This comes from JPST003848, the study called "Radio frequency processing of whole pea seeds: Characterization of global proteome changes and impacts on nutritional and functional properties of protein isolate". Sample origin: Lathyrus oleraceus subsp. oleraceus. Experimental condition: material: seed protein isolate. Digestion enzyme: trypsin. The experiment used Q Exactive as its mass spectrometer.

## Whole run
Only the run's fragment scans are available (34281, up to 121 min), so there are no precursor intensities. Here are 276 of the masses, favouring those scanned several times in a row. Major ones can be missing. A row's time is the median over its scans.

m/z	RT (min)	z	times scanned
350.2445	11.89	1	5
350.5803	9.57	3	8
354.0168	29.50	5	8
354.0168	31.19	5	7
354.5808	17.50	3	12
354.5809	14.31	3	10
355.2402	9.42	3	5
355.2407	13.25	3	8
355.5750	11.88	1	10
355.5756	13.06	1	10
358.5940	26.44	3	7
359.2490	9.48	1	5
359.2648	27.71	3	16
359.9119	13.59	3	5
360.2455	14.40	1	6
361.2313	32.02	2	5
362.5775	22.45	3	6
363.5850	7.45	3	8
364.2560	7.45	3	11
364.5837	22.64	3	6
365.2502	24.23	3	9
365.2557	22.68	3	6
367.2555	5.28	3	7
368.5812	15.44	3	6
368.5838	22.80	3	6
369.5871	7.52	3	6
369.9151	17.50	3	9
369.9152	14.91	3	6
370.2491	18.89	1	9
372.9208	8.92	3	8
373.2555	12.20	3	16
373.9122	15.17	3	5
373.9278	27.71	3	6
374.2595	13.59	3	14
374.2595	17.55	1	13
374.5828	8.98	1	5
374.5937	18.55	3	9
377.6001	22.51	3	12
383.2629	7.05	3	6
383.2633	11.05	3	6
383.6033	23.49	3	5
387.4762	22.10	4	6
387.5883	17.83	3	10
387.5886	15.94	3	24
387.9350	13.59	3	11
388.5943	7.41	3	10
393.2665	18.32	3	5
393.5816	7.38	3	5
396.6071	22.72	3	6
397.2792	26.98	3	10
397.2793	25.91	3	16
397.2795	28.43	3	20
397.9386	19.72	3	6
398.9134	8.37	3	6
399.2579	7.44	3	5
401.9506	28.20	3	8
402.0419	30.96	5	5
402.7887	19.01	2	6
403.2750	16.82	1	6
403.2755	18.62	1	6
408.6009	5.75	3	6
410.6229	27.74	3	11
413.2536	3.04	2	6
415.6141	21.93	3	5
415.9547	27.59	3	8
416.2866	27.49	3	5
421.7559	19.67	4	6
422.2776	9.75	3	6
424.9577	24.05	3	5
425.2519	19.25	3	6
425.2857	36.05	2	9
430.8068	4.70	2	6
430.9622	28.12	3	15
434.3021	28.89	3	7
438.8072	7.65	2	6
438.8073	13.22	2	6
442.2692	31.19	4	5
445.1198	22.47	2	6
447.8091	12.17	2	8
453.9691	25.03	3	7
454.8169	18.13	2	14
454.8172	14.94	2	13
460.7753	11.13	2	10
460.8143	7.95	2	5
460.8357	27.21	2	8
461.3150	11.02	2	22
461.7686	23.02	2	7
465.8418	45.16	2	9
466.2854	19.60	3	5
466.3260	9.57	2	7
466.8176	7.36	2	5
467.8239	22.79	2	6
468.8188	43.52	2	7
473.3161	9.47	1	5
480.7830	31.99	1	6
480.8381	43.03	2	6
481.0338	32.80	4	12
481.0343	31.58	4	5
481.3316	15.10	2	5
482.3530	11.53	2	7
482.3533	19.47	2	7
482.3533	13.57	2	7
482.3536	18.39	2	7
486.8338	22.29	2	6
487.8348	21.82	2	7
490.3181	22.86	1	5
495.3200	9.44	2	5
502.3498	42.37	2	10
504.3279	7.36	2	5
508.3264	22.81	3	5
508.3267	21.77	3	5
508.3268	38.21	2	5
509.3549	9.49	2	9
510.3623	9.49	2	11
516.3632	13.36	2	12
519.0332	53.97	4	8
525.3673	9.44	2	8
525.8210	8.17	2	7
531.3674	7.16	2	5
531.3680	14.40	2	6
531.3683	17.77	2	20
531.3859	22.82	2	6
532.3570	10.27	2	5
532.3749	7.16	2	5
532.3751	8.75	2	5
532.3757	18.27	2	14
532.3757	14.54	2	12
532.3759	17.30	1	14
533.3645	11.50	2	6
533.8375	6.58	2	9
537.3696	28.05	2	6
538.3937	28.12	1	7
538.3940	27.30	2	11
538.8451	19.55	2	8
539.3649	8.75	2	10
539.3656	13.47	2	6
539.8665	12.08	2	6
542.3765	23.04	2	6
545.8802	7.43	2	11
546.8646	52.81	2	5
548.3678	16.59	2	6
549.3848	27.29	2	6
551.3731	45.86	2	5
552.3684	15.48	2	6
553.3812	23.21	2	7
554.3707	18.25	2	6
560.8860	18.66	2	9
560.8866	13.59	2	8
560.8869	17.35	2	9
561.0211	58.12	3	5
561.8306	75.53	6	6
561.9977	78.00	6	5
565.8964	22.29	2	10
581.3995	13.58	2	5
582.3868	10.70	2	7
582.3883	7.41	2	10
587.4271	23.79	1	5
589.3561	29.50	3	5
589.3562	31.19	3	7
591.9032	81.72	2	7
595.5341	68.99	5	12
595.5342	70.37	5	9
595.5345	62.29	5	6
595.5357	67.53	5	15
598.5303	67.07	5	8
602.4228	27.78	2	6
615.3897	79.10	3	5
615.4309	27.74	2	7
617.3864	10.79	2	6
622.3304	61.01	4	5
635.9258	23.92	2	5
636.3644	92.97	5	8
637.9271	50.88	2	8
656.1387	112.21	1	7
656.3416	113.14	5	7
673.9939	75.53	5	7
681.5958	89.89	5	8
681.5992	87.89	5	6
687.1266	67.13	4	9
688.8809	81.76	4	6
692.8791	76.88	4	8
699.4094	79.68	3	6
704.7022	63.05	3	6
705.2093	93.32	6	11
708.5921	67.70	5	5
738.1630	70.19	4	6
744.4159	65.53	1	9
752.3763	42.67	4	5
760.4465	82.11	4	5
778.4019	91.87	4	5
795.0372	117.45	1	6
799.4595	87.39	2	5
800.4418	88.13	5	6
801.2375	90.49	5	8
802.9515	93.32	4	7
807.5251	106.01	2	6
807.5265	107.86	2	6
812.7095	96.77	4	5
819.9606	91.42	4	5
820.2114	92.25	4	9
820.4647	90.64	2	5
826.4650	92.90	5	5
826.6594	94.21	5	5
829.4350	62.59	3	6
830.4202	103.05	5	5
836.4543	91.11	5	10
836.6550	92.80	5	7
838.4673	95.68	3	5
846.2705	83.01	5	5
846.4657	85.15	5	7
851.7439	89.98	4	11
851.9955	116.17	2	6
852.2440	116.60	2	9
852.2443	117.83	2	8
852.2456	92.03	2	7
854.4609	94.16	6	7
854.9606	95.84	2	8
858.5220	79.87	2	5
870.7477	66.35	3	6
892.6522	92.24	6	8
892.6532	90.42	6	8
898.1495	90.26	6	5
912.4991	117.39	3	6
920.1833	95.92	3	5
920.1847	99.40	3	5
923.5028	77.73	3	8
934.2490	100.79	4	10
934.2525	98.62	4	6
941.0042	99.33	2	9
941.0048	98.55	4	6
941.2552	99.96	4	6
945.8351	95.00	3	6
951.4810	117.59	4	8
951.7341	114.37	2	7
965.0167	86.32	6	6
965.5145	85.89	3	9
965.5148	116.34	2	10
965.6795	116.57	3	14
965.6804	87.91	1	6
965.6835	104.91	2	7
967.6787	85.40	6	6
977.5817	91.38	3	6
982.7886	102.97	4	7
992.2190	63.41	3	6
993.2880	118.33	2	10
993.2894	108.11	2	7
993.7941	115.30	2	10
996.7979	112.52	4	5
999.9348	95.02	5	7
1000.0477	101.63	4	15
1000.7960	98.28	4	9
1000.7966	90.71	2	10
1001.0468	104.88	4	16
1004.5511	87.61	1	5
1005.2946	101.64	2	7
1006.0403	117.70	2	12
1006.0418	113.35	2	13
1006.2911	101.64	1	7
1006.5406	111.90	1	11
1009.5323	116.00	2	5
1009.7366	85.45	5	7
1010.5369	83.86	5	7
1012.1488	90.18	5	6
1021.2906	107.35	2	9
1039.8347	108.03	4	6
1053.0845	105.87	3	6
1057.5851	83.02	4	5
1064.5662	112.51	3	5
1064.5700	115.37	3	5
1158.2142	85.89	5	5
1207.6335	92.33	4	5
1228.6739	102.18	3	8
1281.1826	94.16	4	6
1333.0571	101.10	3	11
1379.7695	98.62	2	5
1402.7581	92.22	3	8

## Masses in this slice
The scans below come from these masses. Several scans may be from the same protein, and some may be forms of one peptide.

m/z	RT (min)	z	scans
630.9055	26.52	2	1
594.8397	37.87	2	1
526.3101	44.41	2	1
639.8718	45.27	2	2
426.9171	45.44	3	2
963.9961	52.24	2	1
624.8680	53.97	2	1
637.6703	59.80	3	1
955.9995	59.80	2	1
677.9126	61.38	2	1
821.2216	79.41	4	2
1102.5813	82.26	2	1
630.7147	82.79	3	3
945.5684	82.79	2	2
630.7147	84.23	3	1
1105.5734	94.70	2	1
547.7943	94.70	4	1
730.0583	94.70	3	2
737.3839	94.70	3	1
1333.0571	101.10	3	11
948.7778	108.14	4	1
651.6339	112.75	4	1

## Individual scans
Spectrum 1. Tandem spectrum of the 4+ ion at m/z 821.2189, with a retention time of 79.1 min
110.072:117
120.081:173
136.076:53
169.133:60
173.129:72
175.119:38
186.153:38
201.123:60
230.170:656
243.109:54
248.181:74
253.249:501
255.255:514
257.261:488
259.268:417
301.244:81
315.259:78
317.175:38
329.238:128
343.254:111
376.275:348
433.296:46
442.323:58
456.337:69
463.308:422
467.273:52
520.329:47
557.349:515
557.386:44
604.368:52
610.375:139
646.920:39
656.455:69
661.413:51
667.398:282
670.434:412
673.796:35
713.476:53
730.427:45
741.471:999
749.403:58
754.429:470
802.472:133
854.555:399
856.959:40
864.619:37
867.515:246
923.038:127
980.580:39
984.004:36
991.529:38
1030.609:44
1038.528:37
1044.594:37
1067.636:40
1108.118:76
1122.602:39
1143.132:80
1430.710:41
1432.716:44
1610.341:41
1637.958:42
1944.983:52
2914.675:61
Peak assignments:
* 376.28 = y1
* 463.31 = y2
* 610.38 = y3
* 667.40 = y4
* 754.43 = y5
* 867.52 = y6
* 1067.64 = y8
* 329.24 = b1
* 442.32 = b2
* 557.35 = b3
* 670.43 = b4
* 741.47 = b5
* 854.56 = b6
* 802.47 = b13(2+)
* 923.04 = b15(2+)
* 1108.12 = b18(2+)
* 1143.13 = b19-17(2+)
* 301.24 = a1
* 713.48 = a5
* 173.13 = internal SI-28
* 201.12 = internal SI
* 243.11 = internal QN
* 120.08 = imm. F
* 230.17 = whole tag
Hits:
1. (tmt)-VLDLAIPVN(deam)RPGQIQNQQSILSGFSK(tmt) | probable
From: Cupin type-1 domain-containing protein (KIW84_050649, A0A9D4WKA7)

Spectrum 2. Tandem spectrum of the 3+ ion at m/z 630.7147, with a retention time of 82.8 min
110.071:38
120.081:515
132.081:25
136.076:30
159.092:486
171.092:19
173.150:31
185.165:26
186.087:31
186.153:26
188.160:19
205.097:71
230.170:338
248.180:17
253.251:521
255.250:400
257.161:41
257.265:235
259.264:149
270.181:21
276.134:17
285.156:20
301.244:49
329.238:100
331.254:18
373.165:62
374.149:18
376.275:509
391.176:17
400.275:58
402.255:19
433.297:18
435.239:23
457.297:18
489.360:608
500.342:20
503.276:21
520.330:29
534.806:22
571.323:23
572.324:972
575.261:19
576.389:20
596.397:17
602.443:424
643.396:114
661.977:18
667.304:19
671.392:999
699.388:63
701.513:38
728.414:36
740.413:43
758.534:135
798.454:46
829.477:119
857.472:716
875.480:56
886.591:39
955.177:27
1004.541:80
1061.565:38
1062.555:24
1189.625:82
Peak assignments:
* 376.28 = y1
* 489.36 = y2
* 602.44 = y3
* 701.51 = y4
* 758.53 = y5
* 886.59 = y7
* 329.24 = b1
* 400.28 = b2
* 457.30 = b3
* 572.32 = b4
* 671.39 = b5
* 857.47 = b6
* 1004.54 = b7
* 1061.57 = b8
* 1189.63 = b10
* 301.24 = a1
* 643.40 = a5
* 829.48 = a6
* 186.09 = internal GAG
* 205.10 = internal FG
* 270.18 = internal GVI
* 276.13 = internal FGA
* 285.16 = internal GAGV
* 391.18 = internal WFG
* 120.08 = imm. F
* 159.09 = imm. W
* 230.17 = whole tag
Hits:
1. (tmt)-VAGDVWFGAGVILK(tmt) | confident
From: UTP--glucose-1-phosphate uridylyltransferase (KIW84_021447, A0A9D4Y9Y0)

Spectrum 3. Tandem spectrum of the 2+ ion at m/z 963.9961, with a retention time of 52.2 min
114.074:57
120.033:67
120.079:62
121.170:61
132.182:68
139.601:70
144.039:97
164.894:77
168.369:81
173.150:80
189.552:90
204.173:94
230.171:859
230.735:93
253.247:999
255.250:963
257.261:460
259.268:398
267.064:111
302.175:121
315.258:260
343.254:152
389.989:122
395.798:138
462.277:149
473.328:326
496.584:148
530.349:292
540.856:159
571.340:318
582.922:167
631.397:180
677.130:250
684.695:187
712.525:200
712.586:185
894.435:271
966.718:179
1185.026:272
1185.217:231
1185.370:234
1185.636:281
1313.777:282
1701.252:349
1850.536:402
Peak assignments:
* 473.33 = y2
* 530.35 = y3
* 631.40 = y4
* 343.25 = b1
* 571.34 = b4
* 315.26 = a1
* 230.17 = whole tag
Hits:
1. [+229.1629]-LNGGLGTTM[+15.9949]GC[+45.9877]TGPK[+229.1629] | probable
From: UTP--glucose-1-phosphate uridylyltransferase (KIW84_021447, A0A9D4Y9Y0)

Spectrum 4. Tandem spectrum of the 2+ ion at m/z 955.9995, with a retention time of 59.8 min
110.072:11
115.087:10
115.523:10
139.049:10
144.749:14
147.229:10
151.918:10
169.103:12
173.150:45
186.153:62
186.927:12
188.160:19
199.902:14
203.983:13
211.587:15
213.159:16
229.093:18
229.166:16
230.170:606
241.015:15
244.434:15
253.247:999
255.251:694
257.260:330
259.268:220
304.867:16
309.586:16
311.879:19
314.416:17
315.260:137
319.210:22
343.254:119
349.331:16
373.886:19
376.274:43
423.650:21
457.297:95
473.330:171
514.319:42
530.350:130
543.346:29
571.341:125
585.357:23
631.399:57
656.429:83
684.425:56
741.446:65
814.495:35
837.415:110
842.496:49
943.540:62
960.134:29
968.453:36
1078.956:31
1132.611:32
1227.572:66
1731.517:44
Relative to scan 3, the neutral mass is about 15.99 Da lighter. The peaks in common include scan 3's b1, b4, y2, y3 and y4.
Peak assignments:
* 376.27 = y1
* 473.33 = y2
* 530.35 = y3
* 631.40 = y4
* 837.42 = y6
* 968.45 = y7
* 1227.57 = y10
* 343.25 = b1
* 457.30 = b2
* 514.32 = b3
* 571.34 = b4
* 684.43 = b5
* 741.45 = b6
* 842.50 = b7
* 943.54 = b8
* 315.26 = a1
* 543.35 = a4
* 656.43 = a5
* 814.50 = a7
* 229.09 = internal NGG
* 230.17 = whole tag
Hits:
1. [+229.1629]-LNGGLGTTMGC[+45.9877]TGPK[+229.1629] | probable
From: UTP--glucose-1-phosphate uridylyltransferase (KIW84_021447, A0A9D4Y9Y0)

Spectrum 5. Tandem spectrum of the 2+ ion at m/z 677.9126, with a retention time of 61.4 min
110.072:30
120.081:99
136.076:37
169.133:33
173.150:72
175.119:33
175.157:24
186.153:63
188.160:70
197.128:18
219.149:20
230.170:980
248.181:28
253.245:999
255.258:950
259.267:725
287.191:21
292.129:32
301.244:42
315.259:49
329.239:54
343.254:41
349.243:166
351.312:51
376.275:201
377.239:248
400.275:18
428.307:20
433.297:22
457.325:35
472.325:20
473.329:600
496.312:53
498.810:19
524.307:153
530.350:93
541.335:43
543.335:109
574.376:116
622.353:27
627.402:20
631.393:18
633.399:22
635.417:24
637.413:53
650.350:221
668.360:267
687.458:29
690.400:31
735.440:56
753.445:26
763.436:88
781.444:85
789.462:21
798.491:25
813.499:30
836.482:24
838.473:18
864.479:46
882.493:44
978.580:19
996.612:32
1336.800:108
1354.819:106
Peak assignments:
* 376.28 = y1
* 473.33 = y2
* 574.38 = y3
* 377.24 = b1
* 882.49 = b5
* 763.44 = b4-18
* 349.24 = a1
* 1354.82 = p
* 120.08 = imm. F
* 230.17 = whole tag
Hits:
1. (tmt)-FRFTTPK(tmt) | possible
From: Uncharacterized protein (KIW84_077059, A0A9D4W0U4), if the peptide is right

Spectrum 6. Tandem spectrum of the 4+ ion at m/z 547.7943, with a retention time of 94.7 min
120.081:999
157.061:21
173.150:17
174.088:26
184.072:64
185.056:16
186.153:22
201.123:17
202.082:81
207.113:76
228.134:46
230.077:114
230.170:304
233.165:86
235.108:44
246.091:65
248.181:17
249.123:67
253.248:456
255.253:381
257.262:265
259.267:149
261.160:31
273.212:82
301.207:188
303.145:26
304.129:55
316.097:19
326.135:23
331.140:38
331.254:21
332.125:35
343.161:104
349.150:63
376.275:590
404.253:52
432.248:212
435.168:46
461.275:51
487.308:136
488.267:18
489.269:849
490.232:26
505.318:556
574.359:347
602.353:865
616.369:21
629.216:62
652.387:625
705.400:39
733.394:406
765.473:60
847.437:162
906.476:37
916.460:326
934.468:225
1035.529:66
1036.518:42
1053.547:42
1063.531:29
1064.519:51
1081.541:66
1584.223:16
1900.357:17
Peak assignments:
* 376.28 = y1
* 505.32 = y2
* 652.39 = y3
* 765.47 = y4
* 301.21 = b1
* 432.25 = b2
* 489.27 = b3
* 602.35 = b4
* 733.39 = b5
* 847.44 = b6
* 934.47 = b7
* 1081.54 = b8
* 487.31 = y2-18
* 916.46 = b7-18
* 1063.53 = b8-18
* 1064.52 = b8-17
* 273.21 = a1
* 404.25 = a2
* 461.28 = a3
* 574.36 = a4
* 705.40 = a5
* 906.48 = a7
* 1053.55 = a8
* 174.09 = internal NS-28
* 184.07 = internal NS-18
* 202.08 = internal NS
* 207.11 = internal SF-28
* 228.13 = internal IN
* 230.08 = internal ND
* 233.17 = internal FI-28
* 235.11 = internal SF
* 246.09 = internal MN
* 261.16 = internal FI
* 331.14 = internal NSF-18
* 343.16 = internal IND
* 349.15 = internal NSF
* 490.23 = internal FIND
* 120.08 = imm. F
* 230.17 = whole tag
Hits:
1. (tmt)-AMGIMNSFINDIFEK(tmt) | confident
From: Histone H2B (KIW84_052169, A0A9D4WP72)

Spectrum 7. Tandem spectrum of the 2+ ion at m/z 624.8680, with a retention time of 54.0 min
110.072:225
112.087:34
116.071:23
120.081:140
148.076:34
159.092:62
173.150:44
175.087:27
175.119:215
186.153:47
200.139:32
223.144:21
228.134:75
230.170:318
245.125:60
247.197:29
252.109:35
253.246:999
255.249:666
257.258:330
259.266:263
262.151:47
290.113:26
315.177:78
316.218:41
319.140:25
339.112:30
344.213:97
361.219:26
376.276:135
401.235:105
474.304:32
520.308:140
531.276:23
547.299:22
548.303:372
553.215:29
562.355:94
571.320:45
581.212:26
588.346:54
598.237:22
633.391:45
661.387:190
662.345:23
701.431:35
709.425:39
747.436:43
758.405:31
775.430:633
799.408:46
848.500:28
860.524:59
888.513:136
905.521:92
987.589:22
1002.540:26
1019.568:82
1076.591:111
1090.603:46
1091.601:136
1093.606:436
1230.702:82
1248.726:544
Peak assignments:
* 175.12 = y1
* 262.15 = y2
* 361.22 = y3
* 474.30 = y4
* 588.35 = y5
* 701.43 = y6
* 848.50 = y7
* 905.52 = y8
* 344.21 = b1
* 401.24 = b2
* 548.30 = b3
* 661.39 = b4
* 775.43 = b5
* 888.51 = b6
* 987.59 = b7
* 245.13 = y2-17
* 571.32 = y5-17
* 531.28 = b3-17
* 758.41 = b5-17
* 316.22 = a1
* 520.31 = a3
* 633.39 = a4
* 747.44 = a5
* 860.52 = a6
* 1248.73 = p
* 112.09 = imm. R-17
* 120.08 = imm. F
* 230.17 = whole tag
Hits:
1. (tmt)-NGFINLVSR | confident
From: UTP--glucose-1-phosphate uridylyltransferase (KIW84_021447, A0A9D4Y9Y0)

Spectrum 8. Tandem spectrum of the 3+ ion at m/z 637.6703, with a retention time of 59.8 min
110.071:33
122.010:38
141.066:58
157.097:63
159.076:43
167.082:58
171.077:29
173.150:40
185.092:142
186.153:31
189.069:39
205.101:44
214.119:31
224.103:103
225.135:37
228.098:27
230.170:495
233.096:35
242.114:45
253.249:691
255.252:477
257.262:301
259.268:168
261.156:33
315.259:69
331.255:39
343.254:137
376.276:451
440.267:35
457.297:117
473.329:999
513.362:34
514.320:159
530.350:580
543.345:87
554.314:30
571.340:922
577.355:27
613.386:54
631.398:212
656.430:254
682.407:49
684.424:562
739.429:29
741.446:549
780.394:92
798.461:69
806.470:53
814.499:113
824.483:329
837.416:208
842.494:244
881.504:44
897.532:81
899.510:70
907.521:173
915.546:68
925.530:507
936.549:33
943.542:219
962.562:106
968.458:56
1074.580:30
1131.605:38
The same neutral mass as scan 4, in a different charge state and at about the same time. The peaks in common include scan 4's b7, b8, y1, y2, y3, y4, y6 and y7.
Peak assignments:
* 376.28 = y1
* 473.33 = y2
* 530.35 = y3
* 631.40 = y4
* 780.39 = y5
* 837.42 = y6
* 968.46 = y7
* 343.25 = b1
* 457.30 = b2
* 514.32 = b3
* 571.34 = b4
* 684.42 = b5
* 741.45 = b6
* 842.49 = b7
* 943.54 = b8
* 1074.58 = b9
* 1131.61 = b10
* 613.39 = y4-18
* 440.27 = b2-17
* 554.31 = b4-17
* 824.48 = b7-18
* 925.53 = b8-18
* 315.26 = a1
* 543.35 = a4
* 656.43 = a5
* 814.50 = a7
* 915.55 = a8
* 141.07 = internal GT-18
* 159.08 = internal GT
* 189.07 = internal MG
* 205.10 = internal TM-28
* 233.10 = internal TM
* 230.17 = whole tag
Hits:
1. [+229.1629]-LNGGLGTTMGC[+45.9877]TGPK[+229.1629] | probable
From: UTP--glucose-1-phosphate uridylyltransferase (KIW84_021447, A0A9D4Y9Y0)

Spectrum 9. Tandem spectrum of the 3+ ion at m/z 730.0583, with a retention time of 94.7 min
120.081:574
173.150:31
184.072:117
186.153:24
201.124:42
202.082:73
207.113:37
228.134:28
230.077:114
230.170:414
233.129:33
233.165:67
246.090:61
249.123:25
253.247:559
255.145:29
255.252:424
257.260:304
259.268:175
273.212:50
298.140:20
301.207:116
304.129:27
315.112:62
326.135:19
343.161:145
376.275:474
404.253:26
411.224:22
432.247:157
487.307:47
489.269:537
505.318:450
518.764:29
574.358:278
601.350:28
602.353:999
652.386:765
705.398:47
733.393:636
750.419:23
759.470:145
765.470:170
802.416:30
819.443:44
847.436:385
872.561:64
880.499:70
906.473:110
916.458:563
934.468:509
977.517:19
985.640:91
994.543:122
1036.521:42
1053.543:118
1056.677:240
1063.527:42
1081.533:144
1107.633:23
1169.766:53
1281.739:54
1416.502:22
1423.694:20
The same neutral mass as scan 6, at another charge and at about the same time. Shared peaks include scan 6's b5, b6, b7, b8, y1, y2, y3 and y4.
Peak assignments:
* 376.28 = y1
* 505.32 = y2
* 652.39 = y3
* 765.47 = y4
* 880.50 = y5
* 994.54 = y6
* 1107.63 = y7
* 301.21 = b1
* 432.25 = b2
* 489.27 = b3
* 602.35 = b4
* 733.39 = b5
* 847.44 = b6
* 934.47 = b7
* 1081.53 = b8
* 1423.69 = b11
* 487.31 = y2-18
* 977.52 = y6-17
* 916.46 = b7-18
* 1063.53 = b8-18
* 273.21 = a1
* 404.25 = a2
* 574.36 = a4
* 705.40 = a5
* 819.44 = a6
* 906.47 = a7
* 1053.54 = a8
* 184.07 = internal NS-18
* 202.08 = internal NS
* 228.13 = internal IN
* 230.08 = internal ND
* 246.09 = internal MN
* 343.16 = internal IND
* 120.08 = imm. F
* 230.17 = whole tag
Hits:
1. (tmt)-AMGIMNSFINDIFEK(tmt) | confident
From: Histone H2B (KIW84_052169, A0A9D4WP72)

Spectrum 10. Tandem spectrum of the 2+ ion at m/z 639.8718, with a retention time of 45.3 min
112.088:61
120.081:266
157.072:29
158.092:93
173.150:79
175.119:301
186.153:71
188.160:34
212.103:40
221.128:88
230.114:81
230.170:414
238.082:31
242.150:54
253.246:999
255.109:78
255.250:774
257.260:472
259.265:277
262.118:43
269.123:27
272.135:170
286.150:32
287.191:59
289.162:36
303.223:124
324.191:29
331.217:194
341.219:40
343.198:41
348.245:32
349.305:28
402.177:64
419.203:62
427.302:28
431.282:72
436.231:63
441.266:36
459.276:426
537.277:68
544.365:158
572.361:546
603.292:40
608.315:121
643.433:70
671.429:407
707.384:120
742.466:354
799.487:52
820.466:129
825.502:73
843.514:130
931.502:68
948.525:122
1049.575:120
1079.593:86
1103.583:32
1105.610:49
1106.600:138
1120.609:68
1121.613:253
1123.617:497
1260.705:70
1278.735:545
Peak assignments:
* 175.12 = y1
* 289.16 = y2
* 436.23 = y3
* 537.28 = y4
* 608.32 = y5
* 707.38 = y6
* 820.47 = y7
* 948.53 = y8
* 331.22 = b1
* 459.28 = b2
* 572.36 = b3
* 671.43 = b4
* 742.47 = b5
* 843.51 = b6
* 158.09 = y1-17
* 272.14 = y2-17
* 419.20 = y3-17
* 931.50 = y8-17
* 441.27 = b2-18
* 825.50 = b6-18
* 303.22 = a1
* 431.28 = a2
* 544.37 = a3
* 643.43 = a4
* 1278.74 = p
* 242.15 = internal QL
* 262.12 = internal FN
* 341.22 = internal QLV
* 112.09 = imm. R-17
* 120.08 = imm. F
* 230.17 = whole tag
Hits:
1. (tmt)-TQLVATFNR | confident
From: Annexin (KIW84_056064, A0A9D4WX61)

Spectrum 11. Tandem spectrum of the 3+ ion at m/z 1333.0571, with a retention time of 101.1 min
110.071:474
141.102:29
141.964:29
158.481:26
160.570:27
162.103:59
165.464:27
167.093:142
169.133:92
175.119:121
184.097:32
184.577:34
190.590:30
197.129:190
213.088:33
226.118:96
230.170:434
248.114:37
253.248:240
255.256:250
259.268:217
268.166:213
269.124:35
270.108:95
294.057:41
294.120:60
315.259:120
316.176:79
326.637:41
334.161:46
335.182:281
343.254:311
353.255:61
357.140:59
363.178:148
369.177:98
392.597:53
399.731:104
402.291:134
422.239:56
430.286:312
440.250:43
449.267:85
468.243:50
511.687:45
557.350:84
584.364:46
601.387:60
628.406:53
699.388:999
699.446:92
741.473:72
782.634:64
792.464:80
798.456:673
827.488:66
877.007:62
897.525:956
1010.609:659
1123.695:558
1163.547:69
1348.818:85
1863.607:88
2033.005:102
Peak assignments: no ion series assigned
Hits: no confident match

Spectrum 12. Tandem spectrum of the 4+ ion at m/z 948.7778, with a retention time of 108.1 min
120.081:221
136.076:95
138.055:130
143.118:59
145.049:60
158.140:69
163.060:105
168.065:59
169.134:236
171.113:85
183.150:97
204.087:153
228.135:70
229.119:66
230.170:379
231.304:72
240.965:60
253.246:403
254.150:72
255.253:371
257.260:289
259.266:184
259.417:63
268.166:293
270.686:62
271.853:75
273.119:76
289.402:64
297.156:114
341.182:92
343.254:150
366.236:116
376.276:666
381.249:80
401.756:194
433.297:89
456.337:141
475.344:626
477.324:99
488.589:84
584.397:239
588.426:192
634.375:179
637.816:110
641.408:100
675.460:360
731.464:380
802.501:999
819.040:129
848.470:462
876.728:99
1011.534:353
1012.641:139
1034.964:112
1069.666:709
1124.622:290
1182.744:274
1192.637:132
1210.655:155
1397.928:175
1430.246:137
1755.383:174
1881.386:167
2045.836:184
Peak assignments:
* 376.28 = y1
* 475.34 = y2
* 588.43 = y3
* 675.46 = y4
* 1210.66 = y9
* 343.25 = b1
* 456.34 = b2
* 584.40 = b3
* 731.46 = b4
* 802.50 = b5
* 1012.64 = b7
* 1069.67 = b8
* 1182.74 = b9
* 1192.64 = y9-18
* 143.12 = internal IG-28
* 171.11 = internal IG
* 228.14 = internal LN
* 268.17 = internal PIG
* 273.12 = internal SGGA
* 381.25 = internal PIGL
* 120.08 = imm. F
* 230.17 = whole tag
Hits:
1. (tmt)-LIQFAPIGLVNMLNSGGAVQSLEFDDSASLVK(tmt) | probable
From: Galactinol--sucrose galactosyltransferase (RFS, Q8VWN6)

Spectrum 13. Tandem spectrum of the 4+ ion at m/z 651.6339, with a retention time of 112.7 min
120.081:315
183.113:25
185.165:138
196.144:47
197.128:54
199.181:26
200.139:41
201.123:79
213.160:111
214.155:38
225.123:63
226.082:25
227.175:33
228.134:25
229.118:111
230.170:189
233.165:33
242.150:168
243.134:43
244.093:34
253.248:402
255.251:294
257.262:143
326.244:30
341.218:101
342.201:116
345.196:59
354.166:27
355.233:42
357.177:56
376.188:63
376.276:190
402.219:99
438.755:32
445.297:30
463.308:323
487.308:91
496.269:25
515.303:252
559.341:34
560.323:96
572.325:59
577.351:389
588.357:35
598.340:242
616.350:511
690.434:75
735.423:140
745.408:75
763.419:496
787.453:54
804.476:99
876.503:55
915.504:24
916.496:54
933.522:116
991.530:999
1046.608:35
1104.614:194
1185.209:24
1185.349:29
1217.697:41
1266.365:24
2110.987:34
Peak assignments:
* 376.28 = y1
* 463.31 = y2
* 577.35 = y3
* 690.43 = y4
* 804.48 = y5
* 933.52 = y6
* 1046.61 = y7
* 345.20 = b1
* 402.22 = b2
* 515.30 = b3
* 616.35 = b4
* 763.42 = b5
* 876.50 = b6
* 991.53 = b7
* 1104.61 = b8
* 1217.70 = b9
* 445.30 = y2-18
* 559.34 = y3-18
* 560.32 = y3-17
* 787.45 = y5-17
* 915.50 = y6-18
* 916.50 = y6-17
* 598.34 = b4-18
* 745.41 = b5-18
* 487.31 = a3
* 588.36 = a4
* 735.42 = a5
* 185.17 = internal IV-28
* 199.18 = internal LI-28
* 200.14 = internal NL-28
* 201.12 = internal LD-28
* 213.16 = internal IV
* 214.16 = internal IQ-28
* 225.12 = internal IE-18
* 226.08 = internal EN-18
* 227.18 = internal LI
* 228.13 = internal NL
* 229.12 = internal LD
* 242.15 = internal IQ
* 243.13 = internal IE
* 244.09 = internal EN
* 326.24 = internal LIV
* 341.22 = internal VIQ
* 342.20 = internal LDL
* 355.23 = internal IQI
* 357.18 = internal IEN
* 376.19 = internal FLD
* 120.08 = imm. F
* 230.17 = whole tag
Hits:
1. (tmt)-DGLTFLDLIVIQIENLNSK(tmt) | confident
From: UTP--glucose-1-phosphate uridylyltransferase (KIW84_021447, A0A9D4Y9Y0)

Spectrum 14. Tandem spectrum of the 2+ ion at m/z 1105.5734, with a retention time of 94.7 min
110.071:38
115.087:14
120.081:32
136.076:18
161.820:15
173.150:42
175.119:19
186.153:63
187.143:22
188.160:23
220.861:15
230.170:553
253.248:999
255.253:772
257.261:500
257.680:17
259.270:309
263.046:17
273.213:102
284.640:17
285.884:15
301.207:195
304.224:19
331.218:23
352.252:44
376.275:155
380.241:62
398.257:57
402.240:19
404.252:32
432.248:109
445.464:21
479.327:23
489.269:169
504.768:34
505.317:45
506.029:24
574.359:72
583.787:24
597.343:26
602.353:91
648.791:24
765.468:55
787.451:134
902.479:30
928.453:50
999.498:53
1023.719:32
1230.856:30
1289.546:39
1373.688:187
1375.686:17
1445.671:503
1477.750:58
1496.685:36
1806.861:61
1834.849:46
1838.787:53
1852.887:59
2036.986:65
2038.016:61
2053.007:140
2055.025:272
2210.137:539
Compared with scan 9, this peptide measures about 21.98 Da heavier. The peaks in common include that scan's b1, b2, b3, b4, y1, y2 and y4. Moved by the same mass: scan 9's b11 to 1445.67, y5 to 902.48.
Peak assignments:
* 376.28 = y1
* 505.32 = y2
* 765.47 = y4
* 902.48 = y5
* 1477.75 = y10
* 301.21 = b1
* 432.25 = b2
* 489.27 = b3
* 602.35 = b4
* 1445.67 = b11
* 999.50 = y6-17
* 273.21 = a1
* 404.25 = a2
* 574.36 = a4
* 2210.14 = p
* 120.08 = imm. F
* 230.17 = whole tag
Hits:
1. (tmt)-AMGIMNSFINDIFEK(tmt), carrying a sodium ion in place of a proton (+21.982 Da) at an undetermined site | probable
From: Histone H2B (KIW84_052169, A0A9D4WP72)

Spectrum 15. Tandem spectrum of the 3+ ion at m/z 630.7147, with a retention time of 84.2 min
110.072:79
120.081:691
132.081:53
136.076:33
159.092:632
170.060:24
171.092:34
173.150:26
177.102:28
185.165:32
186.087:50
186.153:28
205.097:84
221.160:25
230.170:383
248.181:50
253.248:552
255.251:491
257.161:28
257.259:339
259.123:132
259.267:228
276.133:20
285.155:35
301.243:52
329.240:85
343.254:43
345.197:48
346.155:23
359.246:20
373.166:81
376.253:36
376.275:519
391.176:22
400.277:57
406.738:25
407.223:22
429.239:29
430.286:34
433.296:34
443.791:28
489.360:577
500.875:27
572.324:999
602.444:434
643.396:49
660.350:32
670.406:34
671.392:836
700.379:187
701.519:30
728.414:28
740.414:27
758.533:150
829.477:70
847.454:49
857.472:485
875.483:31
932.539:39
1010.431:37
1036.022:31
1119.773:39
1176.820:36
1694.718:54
Same precursor as scan 2. The peaks in common include scan 2's b4, b5, b6, y1, y2, y3, y4 and y5.
Peak assignments:
* 376.28 = y1
* 489.36 = y2
* 602.44 = y3
* 701.52 = y4
* 758.53 = y5
* 329.24 = b1
* 400.28 = b2
* 572.32 = b4
* 671.39 = b5
* 857.47 = b6
* 359.25 = y1-17
* 301.24 = a1
* 643.40 = a5
* 829.48 = a6
* 177.10 = internal FG-28
* 186.09 = internal GAG
* 205.10 = internal FG
* 276.13 = internal FGA
* 285.16 = internal GAGV
* 391.18 = internal WFG
* 120.08 = imm. F
* 159.09 = imm. W
* 230.17 = whole tag
Hits:
1. (tmt)-VAGDVWFGAGVILK(tmt) | confident
From: UTP--glucose-1-phosphate uridylyltransferase (KIW84_021447, A0A9D4Y9Y0)

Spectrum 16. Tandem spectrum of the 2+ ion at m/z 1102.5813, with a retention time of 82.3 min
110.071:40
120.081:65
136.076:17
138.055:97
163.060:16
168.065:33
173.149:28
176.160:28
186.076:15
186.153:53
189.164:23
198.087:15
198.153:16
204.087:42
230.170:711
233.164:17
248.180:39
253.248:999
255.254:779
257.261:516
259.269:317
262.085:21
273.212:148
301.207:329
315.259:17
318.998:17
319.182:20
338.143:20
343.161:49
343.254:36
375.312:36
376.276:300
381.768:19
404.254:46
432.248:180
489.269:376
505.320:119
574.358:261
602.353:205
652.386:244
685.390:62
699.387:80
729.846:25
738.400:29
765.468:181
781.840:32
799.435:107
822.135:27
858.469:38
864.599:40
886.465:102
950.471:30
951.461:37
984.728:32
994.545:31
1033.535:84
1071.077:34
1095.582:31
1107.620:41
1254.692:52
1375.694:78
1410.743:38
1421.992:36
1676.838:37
Compared with scan 9, the neutral mass is about 15.99 Da heavier. The peaks in common include that scan's b3, b4, y1, y2, y3, y4, y6 and y7. Moved by the same mass: scan 9's b7 to 950.47.
Peak assignments:
* 376.28 = y1
* 505.32 = y2
* 652.39 = y3
* 765.47 = y4
* 994.55 = y6
* 1107.62 = y7
* 1254.69 = y8
* 301.21 = b1
* 432.25 = b2
* 489.27 = b3
* 602.35 = b4
* 950.47 = b7
* 685.39 = b5-64
* 799.44 = b6-64
* 886.47 = b7-64
* 1033.54 = b8-64
* 1375.69 = b11-64
* 273.21 = a1
* 404.25 = a2
* 574.36 = a4
* 343.16 = internal IND
* 120.08 = imm. F
* 230.17 = whole tag
Hits:
1. (tmt)-AMGIM(ox)NSFINDIFEK(tmt) | confident
From: Histone H2B (KIW84_052169, A0A9D4WP72)

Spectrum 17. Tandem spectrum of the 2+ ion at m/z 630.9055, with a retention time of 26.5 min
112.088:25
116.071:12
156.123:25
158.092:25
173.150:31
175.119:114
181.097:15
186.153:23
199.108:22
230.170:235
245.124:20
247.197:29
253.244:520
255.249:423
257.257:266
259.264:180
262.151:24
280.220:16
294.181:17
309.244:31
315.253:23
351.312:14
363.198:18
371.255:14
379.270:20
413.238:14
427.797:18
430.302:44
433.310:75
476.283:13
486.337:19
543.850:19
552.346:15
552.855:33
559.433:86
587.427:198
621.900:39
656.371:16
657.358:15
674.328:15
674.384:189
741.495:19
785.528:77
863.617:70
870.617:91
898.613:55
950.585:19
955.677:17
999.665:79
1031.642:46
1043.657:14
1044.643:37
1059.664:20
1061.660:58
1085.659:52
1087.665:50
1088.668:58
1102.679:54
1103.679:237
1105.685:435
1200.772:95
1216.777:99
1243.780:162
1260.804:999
Peak assignments:
* 175.12 = y1
* 262.15 = y2
* 363.20 = y3
* 476.28 = y4
* 674.38 = y6
* 587.43 = b1
* 785.53 = b3
* 898.61 = b4
* 999.67 = b5
* 543.85 = b6(2+)
* 158.09 = y1-17
* 245.12 = y2-17
* 656.37 = y6-18
* 657.36 = y6-17
* 559.43 = a1
* 870.62 = a4
* 621.90 = p-18(2+)
* 1260.80 = p
* 112.09 = imm. R-17
* 230.17 = whole tag
Hits:
1. (tmt)-K(tmt)PTITSR | confident
From: Histone H2B (KIW84_052169, A0A9D4WP72)

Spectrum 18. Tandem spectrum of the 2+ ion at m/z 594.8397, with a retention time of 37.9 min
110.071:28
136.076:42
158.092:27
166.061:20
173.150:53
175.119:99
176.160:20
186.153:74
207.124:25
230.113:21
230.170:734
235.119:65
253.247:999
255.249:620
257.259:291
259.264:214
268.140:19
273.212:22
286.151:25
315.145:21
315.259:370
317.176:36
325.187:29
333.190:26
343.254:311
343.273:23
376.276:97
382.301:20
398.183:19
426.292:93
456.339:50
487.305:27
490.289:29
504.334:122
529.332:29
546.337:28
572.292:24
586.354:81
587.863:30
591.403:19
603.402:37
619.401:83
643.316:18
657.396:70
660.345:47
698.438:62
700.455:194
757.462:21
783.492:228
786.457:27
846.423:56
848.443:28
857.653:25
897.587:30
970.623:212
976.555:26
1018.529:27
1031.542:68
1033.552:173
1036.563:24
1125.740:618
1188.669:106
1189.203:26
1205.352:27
Peak assignments:
* 175.12 = y1
* 660.35 = y6
* 846.42 = y7
* 343.25 = b1
* 529.33 = b2
* 586.35 = b3
* 657.40 = b4
* 158.09 = y1-17
* 286.15 = y2-17
* 643.32 = y6-17
* 315.26 = a1
* 1188.67 = p
* 230.17 = whole tag
Hits:
1. (tmt)-LWGAQTQR | probable
From: fumarate hydratase (KIW84_064469, A0A9D4WBS9)

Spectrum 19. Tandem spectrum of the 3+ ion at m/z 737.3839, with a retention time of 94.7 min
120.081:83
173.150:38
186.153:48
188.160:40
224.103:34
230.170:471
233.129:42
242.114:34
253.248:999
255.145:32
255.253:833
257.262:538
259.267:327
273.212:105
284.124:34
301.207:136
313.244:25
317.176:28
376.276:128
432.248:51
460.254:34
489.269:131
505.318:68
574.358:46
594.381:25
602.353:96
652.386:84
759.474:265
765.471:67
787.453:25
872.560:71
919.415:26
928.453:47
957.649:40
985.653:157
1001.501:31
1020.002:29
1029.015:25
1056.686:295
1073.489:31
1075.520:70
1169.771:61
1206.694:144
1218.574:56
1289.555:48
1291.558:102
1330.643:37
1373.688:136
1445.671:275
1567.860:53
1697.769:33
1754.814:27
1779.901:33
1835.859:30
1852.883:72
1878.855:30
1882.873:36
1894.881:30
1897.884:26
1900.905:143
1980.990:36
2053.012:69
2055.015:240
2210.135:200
Same neutral mass as scan 14, in a different charge state and at about the same time. Recurring here: that scan's b1, b2, b3, b4, b11, y1, y2 and y4.
Peak assignments:
* 376.28 = y1
* 505.32 = y2
* 652.39 = y3
* 765.47 = y4
* 301.21 = b1
* 432.25 = b2
* 489.27 = b3
* 602.35 = b4
* 1445.67 = b11
* 273.21 = a1
* 574.36 = a4
* 2210.14 = p
* 120.08 = imm. F
* 230.17 = whole tag
Hits:
1. (tmt)-AMGIMNSFINDIFEK(tmt) with a sodium ion in place of a proton (+21.982 Da); the site is not settled | probable
From: Histone H2B (KIW84_052169, A0A9D4WP72)

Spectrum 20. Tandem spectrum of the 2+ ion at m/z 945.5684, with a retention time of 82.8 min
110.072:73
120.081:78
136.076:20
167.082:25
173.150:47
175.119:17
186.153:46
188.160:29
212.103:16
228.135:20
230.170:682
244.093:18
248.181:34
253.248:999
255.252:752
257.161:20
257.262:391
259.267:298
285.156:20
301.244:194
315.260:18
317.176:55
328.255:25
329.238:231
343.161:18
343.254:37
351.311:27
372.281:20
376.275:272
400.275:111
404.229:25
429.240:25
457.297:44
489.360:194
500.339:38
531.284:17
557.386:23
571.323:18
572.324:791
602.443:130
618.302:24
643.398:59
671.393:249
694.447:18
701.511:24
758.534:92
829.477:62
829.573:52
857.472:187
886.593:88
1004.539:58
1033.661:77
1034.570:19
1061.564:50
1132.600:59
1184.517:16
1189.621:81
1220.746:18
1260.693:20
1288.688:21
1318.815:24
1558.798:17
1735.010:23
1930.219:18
Same neutral mass as scan 2, in a different charge state and at about the same time. Shared peaks include that scan's b8, b10, y1, y2, y3, y4, y5 and y7.
Peak assignments:
* 376.28 = y1
* 489.36 = y2
* 602.44 = y3
* 701.51 = y4
* 758.53 = y5
* 829.57 = y6
* 886.59 = y7
* 1033.66 = y8
* 1318.82 = y10
* 329.24 = b1
* 400.28 = b2
* 457.30 = b3
* 572.32 = b4
* 671.39 = b5
* 857.47 = b6
* 1004.54 = b7
* 1061.56 = b8
* 1132.60 = b9
* 1189.62 = b10
* 1288.69 = b11
* 301.24 = a1
* 372.28 = a2
* 643.40 = a5
* 829.48 = a6
* 1260.69 = a11
* 228.14 = internal AGV
* 244.09 = internal AGD
* 285.16 = internal GAGV
* 343.16 = internal AGDV
* 120.08 = imm. F
* 230.17 = whole tag
Hits:
1. (tmt)-VAGDVWFGAGVILK(tmt) | confident
From: UTP--glucose-1-phosphate uridylyltransferase (KIW84_021447, A0A9D4Y9Y0)

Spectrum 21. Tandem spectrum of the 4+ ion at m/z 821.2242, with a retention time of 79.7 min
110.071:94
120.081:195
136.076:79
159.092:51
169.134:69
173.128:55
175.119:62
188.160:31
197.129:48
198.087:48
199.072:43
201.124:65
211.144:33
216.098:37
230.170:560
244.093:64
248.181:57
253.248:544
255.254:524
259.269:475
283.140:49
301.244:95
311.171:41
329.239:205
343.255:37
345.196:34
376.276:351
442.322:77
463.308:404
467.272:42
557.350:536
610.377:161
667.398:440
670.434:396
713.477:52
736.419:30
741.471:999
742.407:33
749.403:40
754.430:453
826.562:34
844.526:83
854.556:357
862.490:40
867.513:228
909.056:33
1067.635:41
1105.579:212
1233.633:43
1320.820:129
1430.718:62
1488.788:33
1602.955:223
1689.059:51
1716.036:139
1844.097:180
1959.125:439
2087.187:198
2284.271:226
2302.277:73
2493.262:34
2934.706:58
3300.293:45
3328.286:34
The same precursor as scan 1. A modification may sit on another residue here, which would move the fragments between the two sites. Shared peaks include that scan's b6, y1, y2, y3, y4, y5, y6 and y8.
Peak assignments:
* 376.28 = y1
* 463.31 = y2
* 610.38 = y3
* 667.40 = y4
* 754.43 = y5
* 867.51 = y6
* 1067.64 = y8
* 329.24 = b1
* 442.32 = b2
* 557.35 = b3
* 670.43 = b4
* 741.47 = b5
* 854.56 = b6
* 1320.82 = b10
* 1602.96 = b13
* 1716.04 = b14
* 1844.10 = b15
* 1959.13 = b16
* 2087.19 = b17
* 2302.28 = b19
* 736.42 = y5-18
* 2284.27 = b19-18
* 301.24 = a1
* 713.48 = a5
* 826.56 = a6
* 169.13 = internal PV-28
* 173.13 = internal SI-28
* 197.13 = internal PV
* 198.09 = internal QS-18
* 201.12 = internal SI
* 211.14 = internal IP
* 216.10 = internal QS
* 244.09 = internal QN(deam)
* 283.14 = internal PGQ
* 311.17 = internal PVN
* 467.27 = internal PVNR
* 120.08 = imm. F
* 230.17 = whole tag
Hits:
1. (tmt)-VLDLAIPVNRPGQIQN(deam)QQSILSGFSK(tmt) | likely
2. (tmt)-VLDLAIPVNRPGQIQNQ(deam)QSILSGFSK(tmt) | unlikely
The doubt is over which residue is modified.
From: Cupin type-1 domain-containing protein (KIW84_050649, A0A9D4WKA7)

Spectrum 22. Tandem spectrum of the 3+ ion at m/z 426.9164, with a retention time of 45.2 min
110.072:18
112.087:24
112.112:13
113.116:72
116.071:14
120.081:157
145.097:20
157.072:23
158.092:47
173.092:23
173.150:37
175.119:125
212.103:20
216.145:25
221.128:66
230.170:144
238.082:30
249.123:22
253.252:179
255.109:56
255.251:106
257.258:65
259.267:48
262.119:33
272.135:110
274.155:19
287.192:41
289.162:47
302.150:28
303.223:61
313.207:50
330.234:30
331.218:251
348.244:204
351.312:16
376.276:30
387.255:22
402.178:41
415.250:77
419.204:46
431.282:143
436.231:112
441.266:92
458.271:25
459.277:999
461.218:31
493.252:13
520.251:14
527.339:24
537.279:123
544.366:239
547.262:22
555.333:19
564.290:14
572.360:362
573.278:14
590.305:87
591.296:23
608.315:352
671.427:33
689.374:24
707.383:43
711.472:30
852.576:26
The same neutral mass as scan 10, at another charge and at about the same time. Recurring here: that scan's b3, b4, y1, y2, y3, y4, y5 and y6.
Peak assignments:
* 175.12 = y1
* 289.16 = y2
* 436.23 = y3
* 537.28 = y4
* 608.32 = y5
* 707.38 = y6
* 331.22 = b1
* 459.28 = b2
* 572.36 = b3
* 671.43 = b4
* 158.09 = y1-17
* 272.14 = y2-17
* 419.20 = y3-17
* 520.25 = y4-17
* 590.31 = y5-18
* 689.37 = y6-18
* 441.27 = b2-18
* 555.33 = b3-17
* 303.22 = a1
* 431.28 = a2
* 544.37 = a3
* 145.10 = internal AT-28
* 173.09 = internal AT
* 221.13 = internal TF-28
* 249.12 = internal TF
* 262.12 = internal FN
* 112.09 = imm. R-17
* 120.08 = imm. F
* 230.17 = whole tag
Hits:
1. (tmt)-TQLVATFNR | confident
From: Annexin (KIW84_056064, A0A9D4WX61)

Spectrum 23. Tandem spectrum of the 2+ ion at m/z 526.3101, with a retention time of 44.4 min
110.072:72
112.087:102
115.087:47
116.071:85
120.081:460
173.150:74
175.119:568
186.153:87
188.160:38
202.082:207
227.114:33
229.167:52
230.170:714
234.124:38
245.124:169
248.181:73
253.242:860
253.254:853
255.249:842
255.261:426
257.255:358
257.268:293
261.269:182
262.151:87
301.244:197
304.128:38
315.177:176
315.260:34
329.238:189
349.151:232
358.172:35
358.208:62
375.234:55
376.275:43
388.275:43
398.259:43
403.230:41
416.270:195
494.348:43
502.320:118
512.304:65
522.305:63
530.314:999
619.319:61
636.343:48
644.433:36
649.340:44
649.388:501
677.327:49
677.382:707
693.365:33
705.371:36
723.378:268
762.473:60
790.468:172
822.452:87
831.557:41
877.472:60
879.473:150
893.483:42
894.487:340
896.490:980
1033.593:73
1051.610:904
Peak assignments:
* 175.12 = y1
* 262.15 = y2
* 375.23 = y3
* 522.31 = y4
* 636.34 = y5
* 723.38 = y6
* 329.24 = b1
* 416.27 = b2
* 530.31 = b3
* 677.38 = b4
* 790.47 = b5
* 245.12 = y2-17
* 358.21 = y3-17
* 619.32 = y5-17
* 705.37 = y6-18
* 398.26 = b2-18
* 512.30 = b3-18
* 301.24 = a1
* 388.28 = a2
* 502.32 = a3
* 649.39 = a4
* 762.47 = a5
* 1051.61 = p
* 349.15 = internal SNF
* 112.09 = imm. R-17
* 120.08 = imm. F
* 230.17 = whole tag
Hits:
1. (tmt)-VSNFLSR | confident
From: UTP--glucose-1-phosphate uridylyltransferase (KIW84_021447, A0A9D4Y9Y0)

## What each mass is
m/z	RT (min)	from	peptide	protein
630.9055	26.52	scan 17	(tmt)-K(tmt)PTITSR	Histone H2B (A0A9D4WP72)
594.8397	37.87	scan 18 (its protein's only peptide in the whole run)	(tmt)-LWGAQTQR	fumarate hydratase (A0A9D4WBS9) (rests on one peptide)
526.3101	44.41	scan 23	(tmt)-VSNFLSR	UTP--glucose-1-phosphate uridylyltransferase (A0A9D4Y9Y0)
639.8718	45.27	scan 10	(tmt)-TQLVATFNR	Annexin (A0A9D4WX61)
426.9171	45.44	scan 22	(tmt)-TQLVATFNR	Annexin (A0A9D4WX61)
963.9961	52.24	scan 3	[+229.1629]-LNGGLGTTM[+15.9949]GC[+45.9877]TGPK[+229.1629]	UTP--glucose-1-phosphate uridylyltransferase (A0A9D4Y9Y0)
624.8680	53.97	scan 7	(tmt)-NGFINLVSR	UTP--glucose-1-phosphate uridylyltransferase (A0A9D4Y9Y0)
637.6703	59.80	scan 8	[+229.1629]-LNGGLGTTMGC[+45.9877]TGPK[+229.1629]	UTP--glucose-1-phosphate uridylyltransferase (A0A9D4Y9Y0)
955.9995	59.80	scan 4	[+229.1629]-LNGGLGTTMGC[+45.9877]TGPK[+229.1629]	UTP--glucose-1-phosphate uridylyltransferase (A0A9D4Y9Y0)
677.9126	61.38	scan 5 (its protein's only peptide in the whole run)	(tmt)-FRFTTPK(tmt) (uncertain)	Uncharacterized protein (A0A9D4W0U4), if the peptide is right (rests on one peptide)
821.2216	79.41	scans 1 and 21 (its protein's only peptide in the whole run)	(tmt)-VLDLAIPVN(deam)RPGQIQNQQSILSGFSK(tmt)	Cupin type-1 domain-containing protein (A0A9D4WKA7) (rests on one peptide)
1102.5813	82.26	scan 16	(tmt)-AMGIM(ox)NSFINDIFEK(tmt)	Histone H2B (A0A9D4WP72)
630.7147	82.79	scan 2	(tmt)-VAGDVWFGAGVILK(tmt)	UTP--glucose-1-phosphate uridylyltransferase (A0A9D4Y9Y0)
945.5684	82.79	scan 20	(tmt)-VAGDVWFGAGVILK(tmt)	UTP--glucose-1-phosphate uridylyltransferase (A0A9D4Y9Y0)
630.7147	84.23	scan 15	(tmt)-VAGDVWFGAGVILK(tmt)	UTP--glucose-1-phosphate uridylyltransferase (A0A9D4Y9Y0)
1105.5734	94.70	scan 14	(tmt)-AMGIMNSFINDIFEK(tmt), carrying a sodium ion in place of a proton (+21.982 Da) at an undetermined site	Histone H2B (A0A9D4WP72)
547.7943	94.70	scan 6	(tmt)-AMGIMNSFINDIFEK(tmt)	Histone H2B (A0A9D4WP72)
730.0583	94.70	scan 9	(tmt)-AMGIMNSFINDIFEK(tmt)	Histone H2B (A0A9D4WP72)
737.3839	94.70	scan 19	(tmt)-AMGIMNSFINDIFEK(tmt) with a sodium ion in place of a proton (+21.982 Da); the site is not settled	Histone H2B (A0A9D4WP72)
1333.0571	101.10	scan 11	not assigned	-
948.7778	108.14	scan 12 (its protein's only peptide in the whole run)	(tmt)-LIQFAPIGLVNMLNSGGAVQSLEFDDSASLVK(tmt)	RFS (rests on one peptide)
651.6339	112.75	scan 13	(tmt)-DGLTFLDLIVIQIENLNSK(tmt)	UTP--glucose-1-phosphate uridylyltransferase (A0A9D4Y9Y0)

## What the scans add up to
- Scans 2, 3, 4, 7, 8, 13, 15, 20 and 23: 5 peptides of UTP--glucose-1-phosphate uridylyltransferase (KIW84_021447, A0A9D4Y9Y0). These scans cover residues 29-37, 87-101, 108-126, 405-411 and 426-439 of its 471 residues.
- Scans 6, 9, 14, 16, 17 and 19: 2 peptides of Histone H2B (KIW84_052169, A0A9D4WP72). These scans cover residues 135-149 and 163-169 of its 201 residues.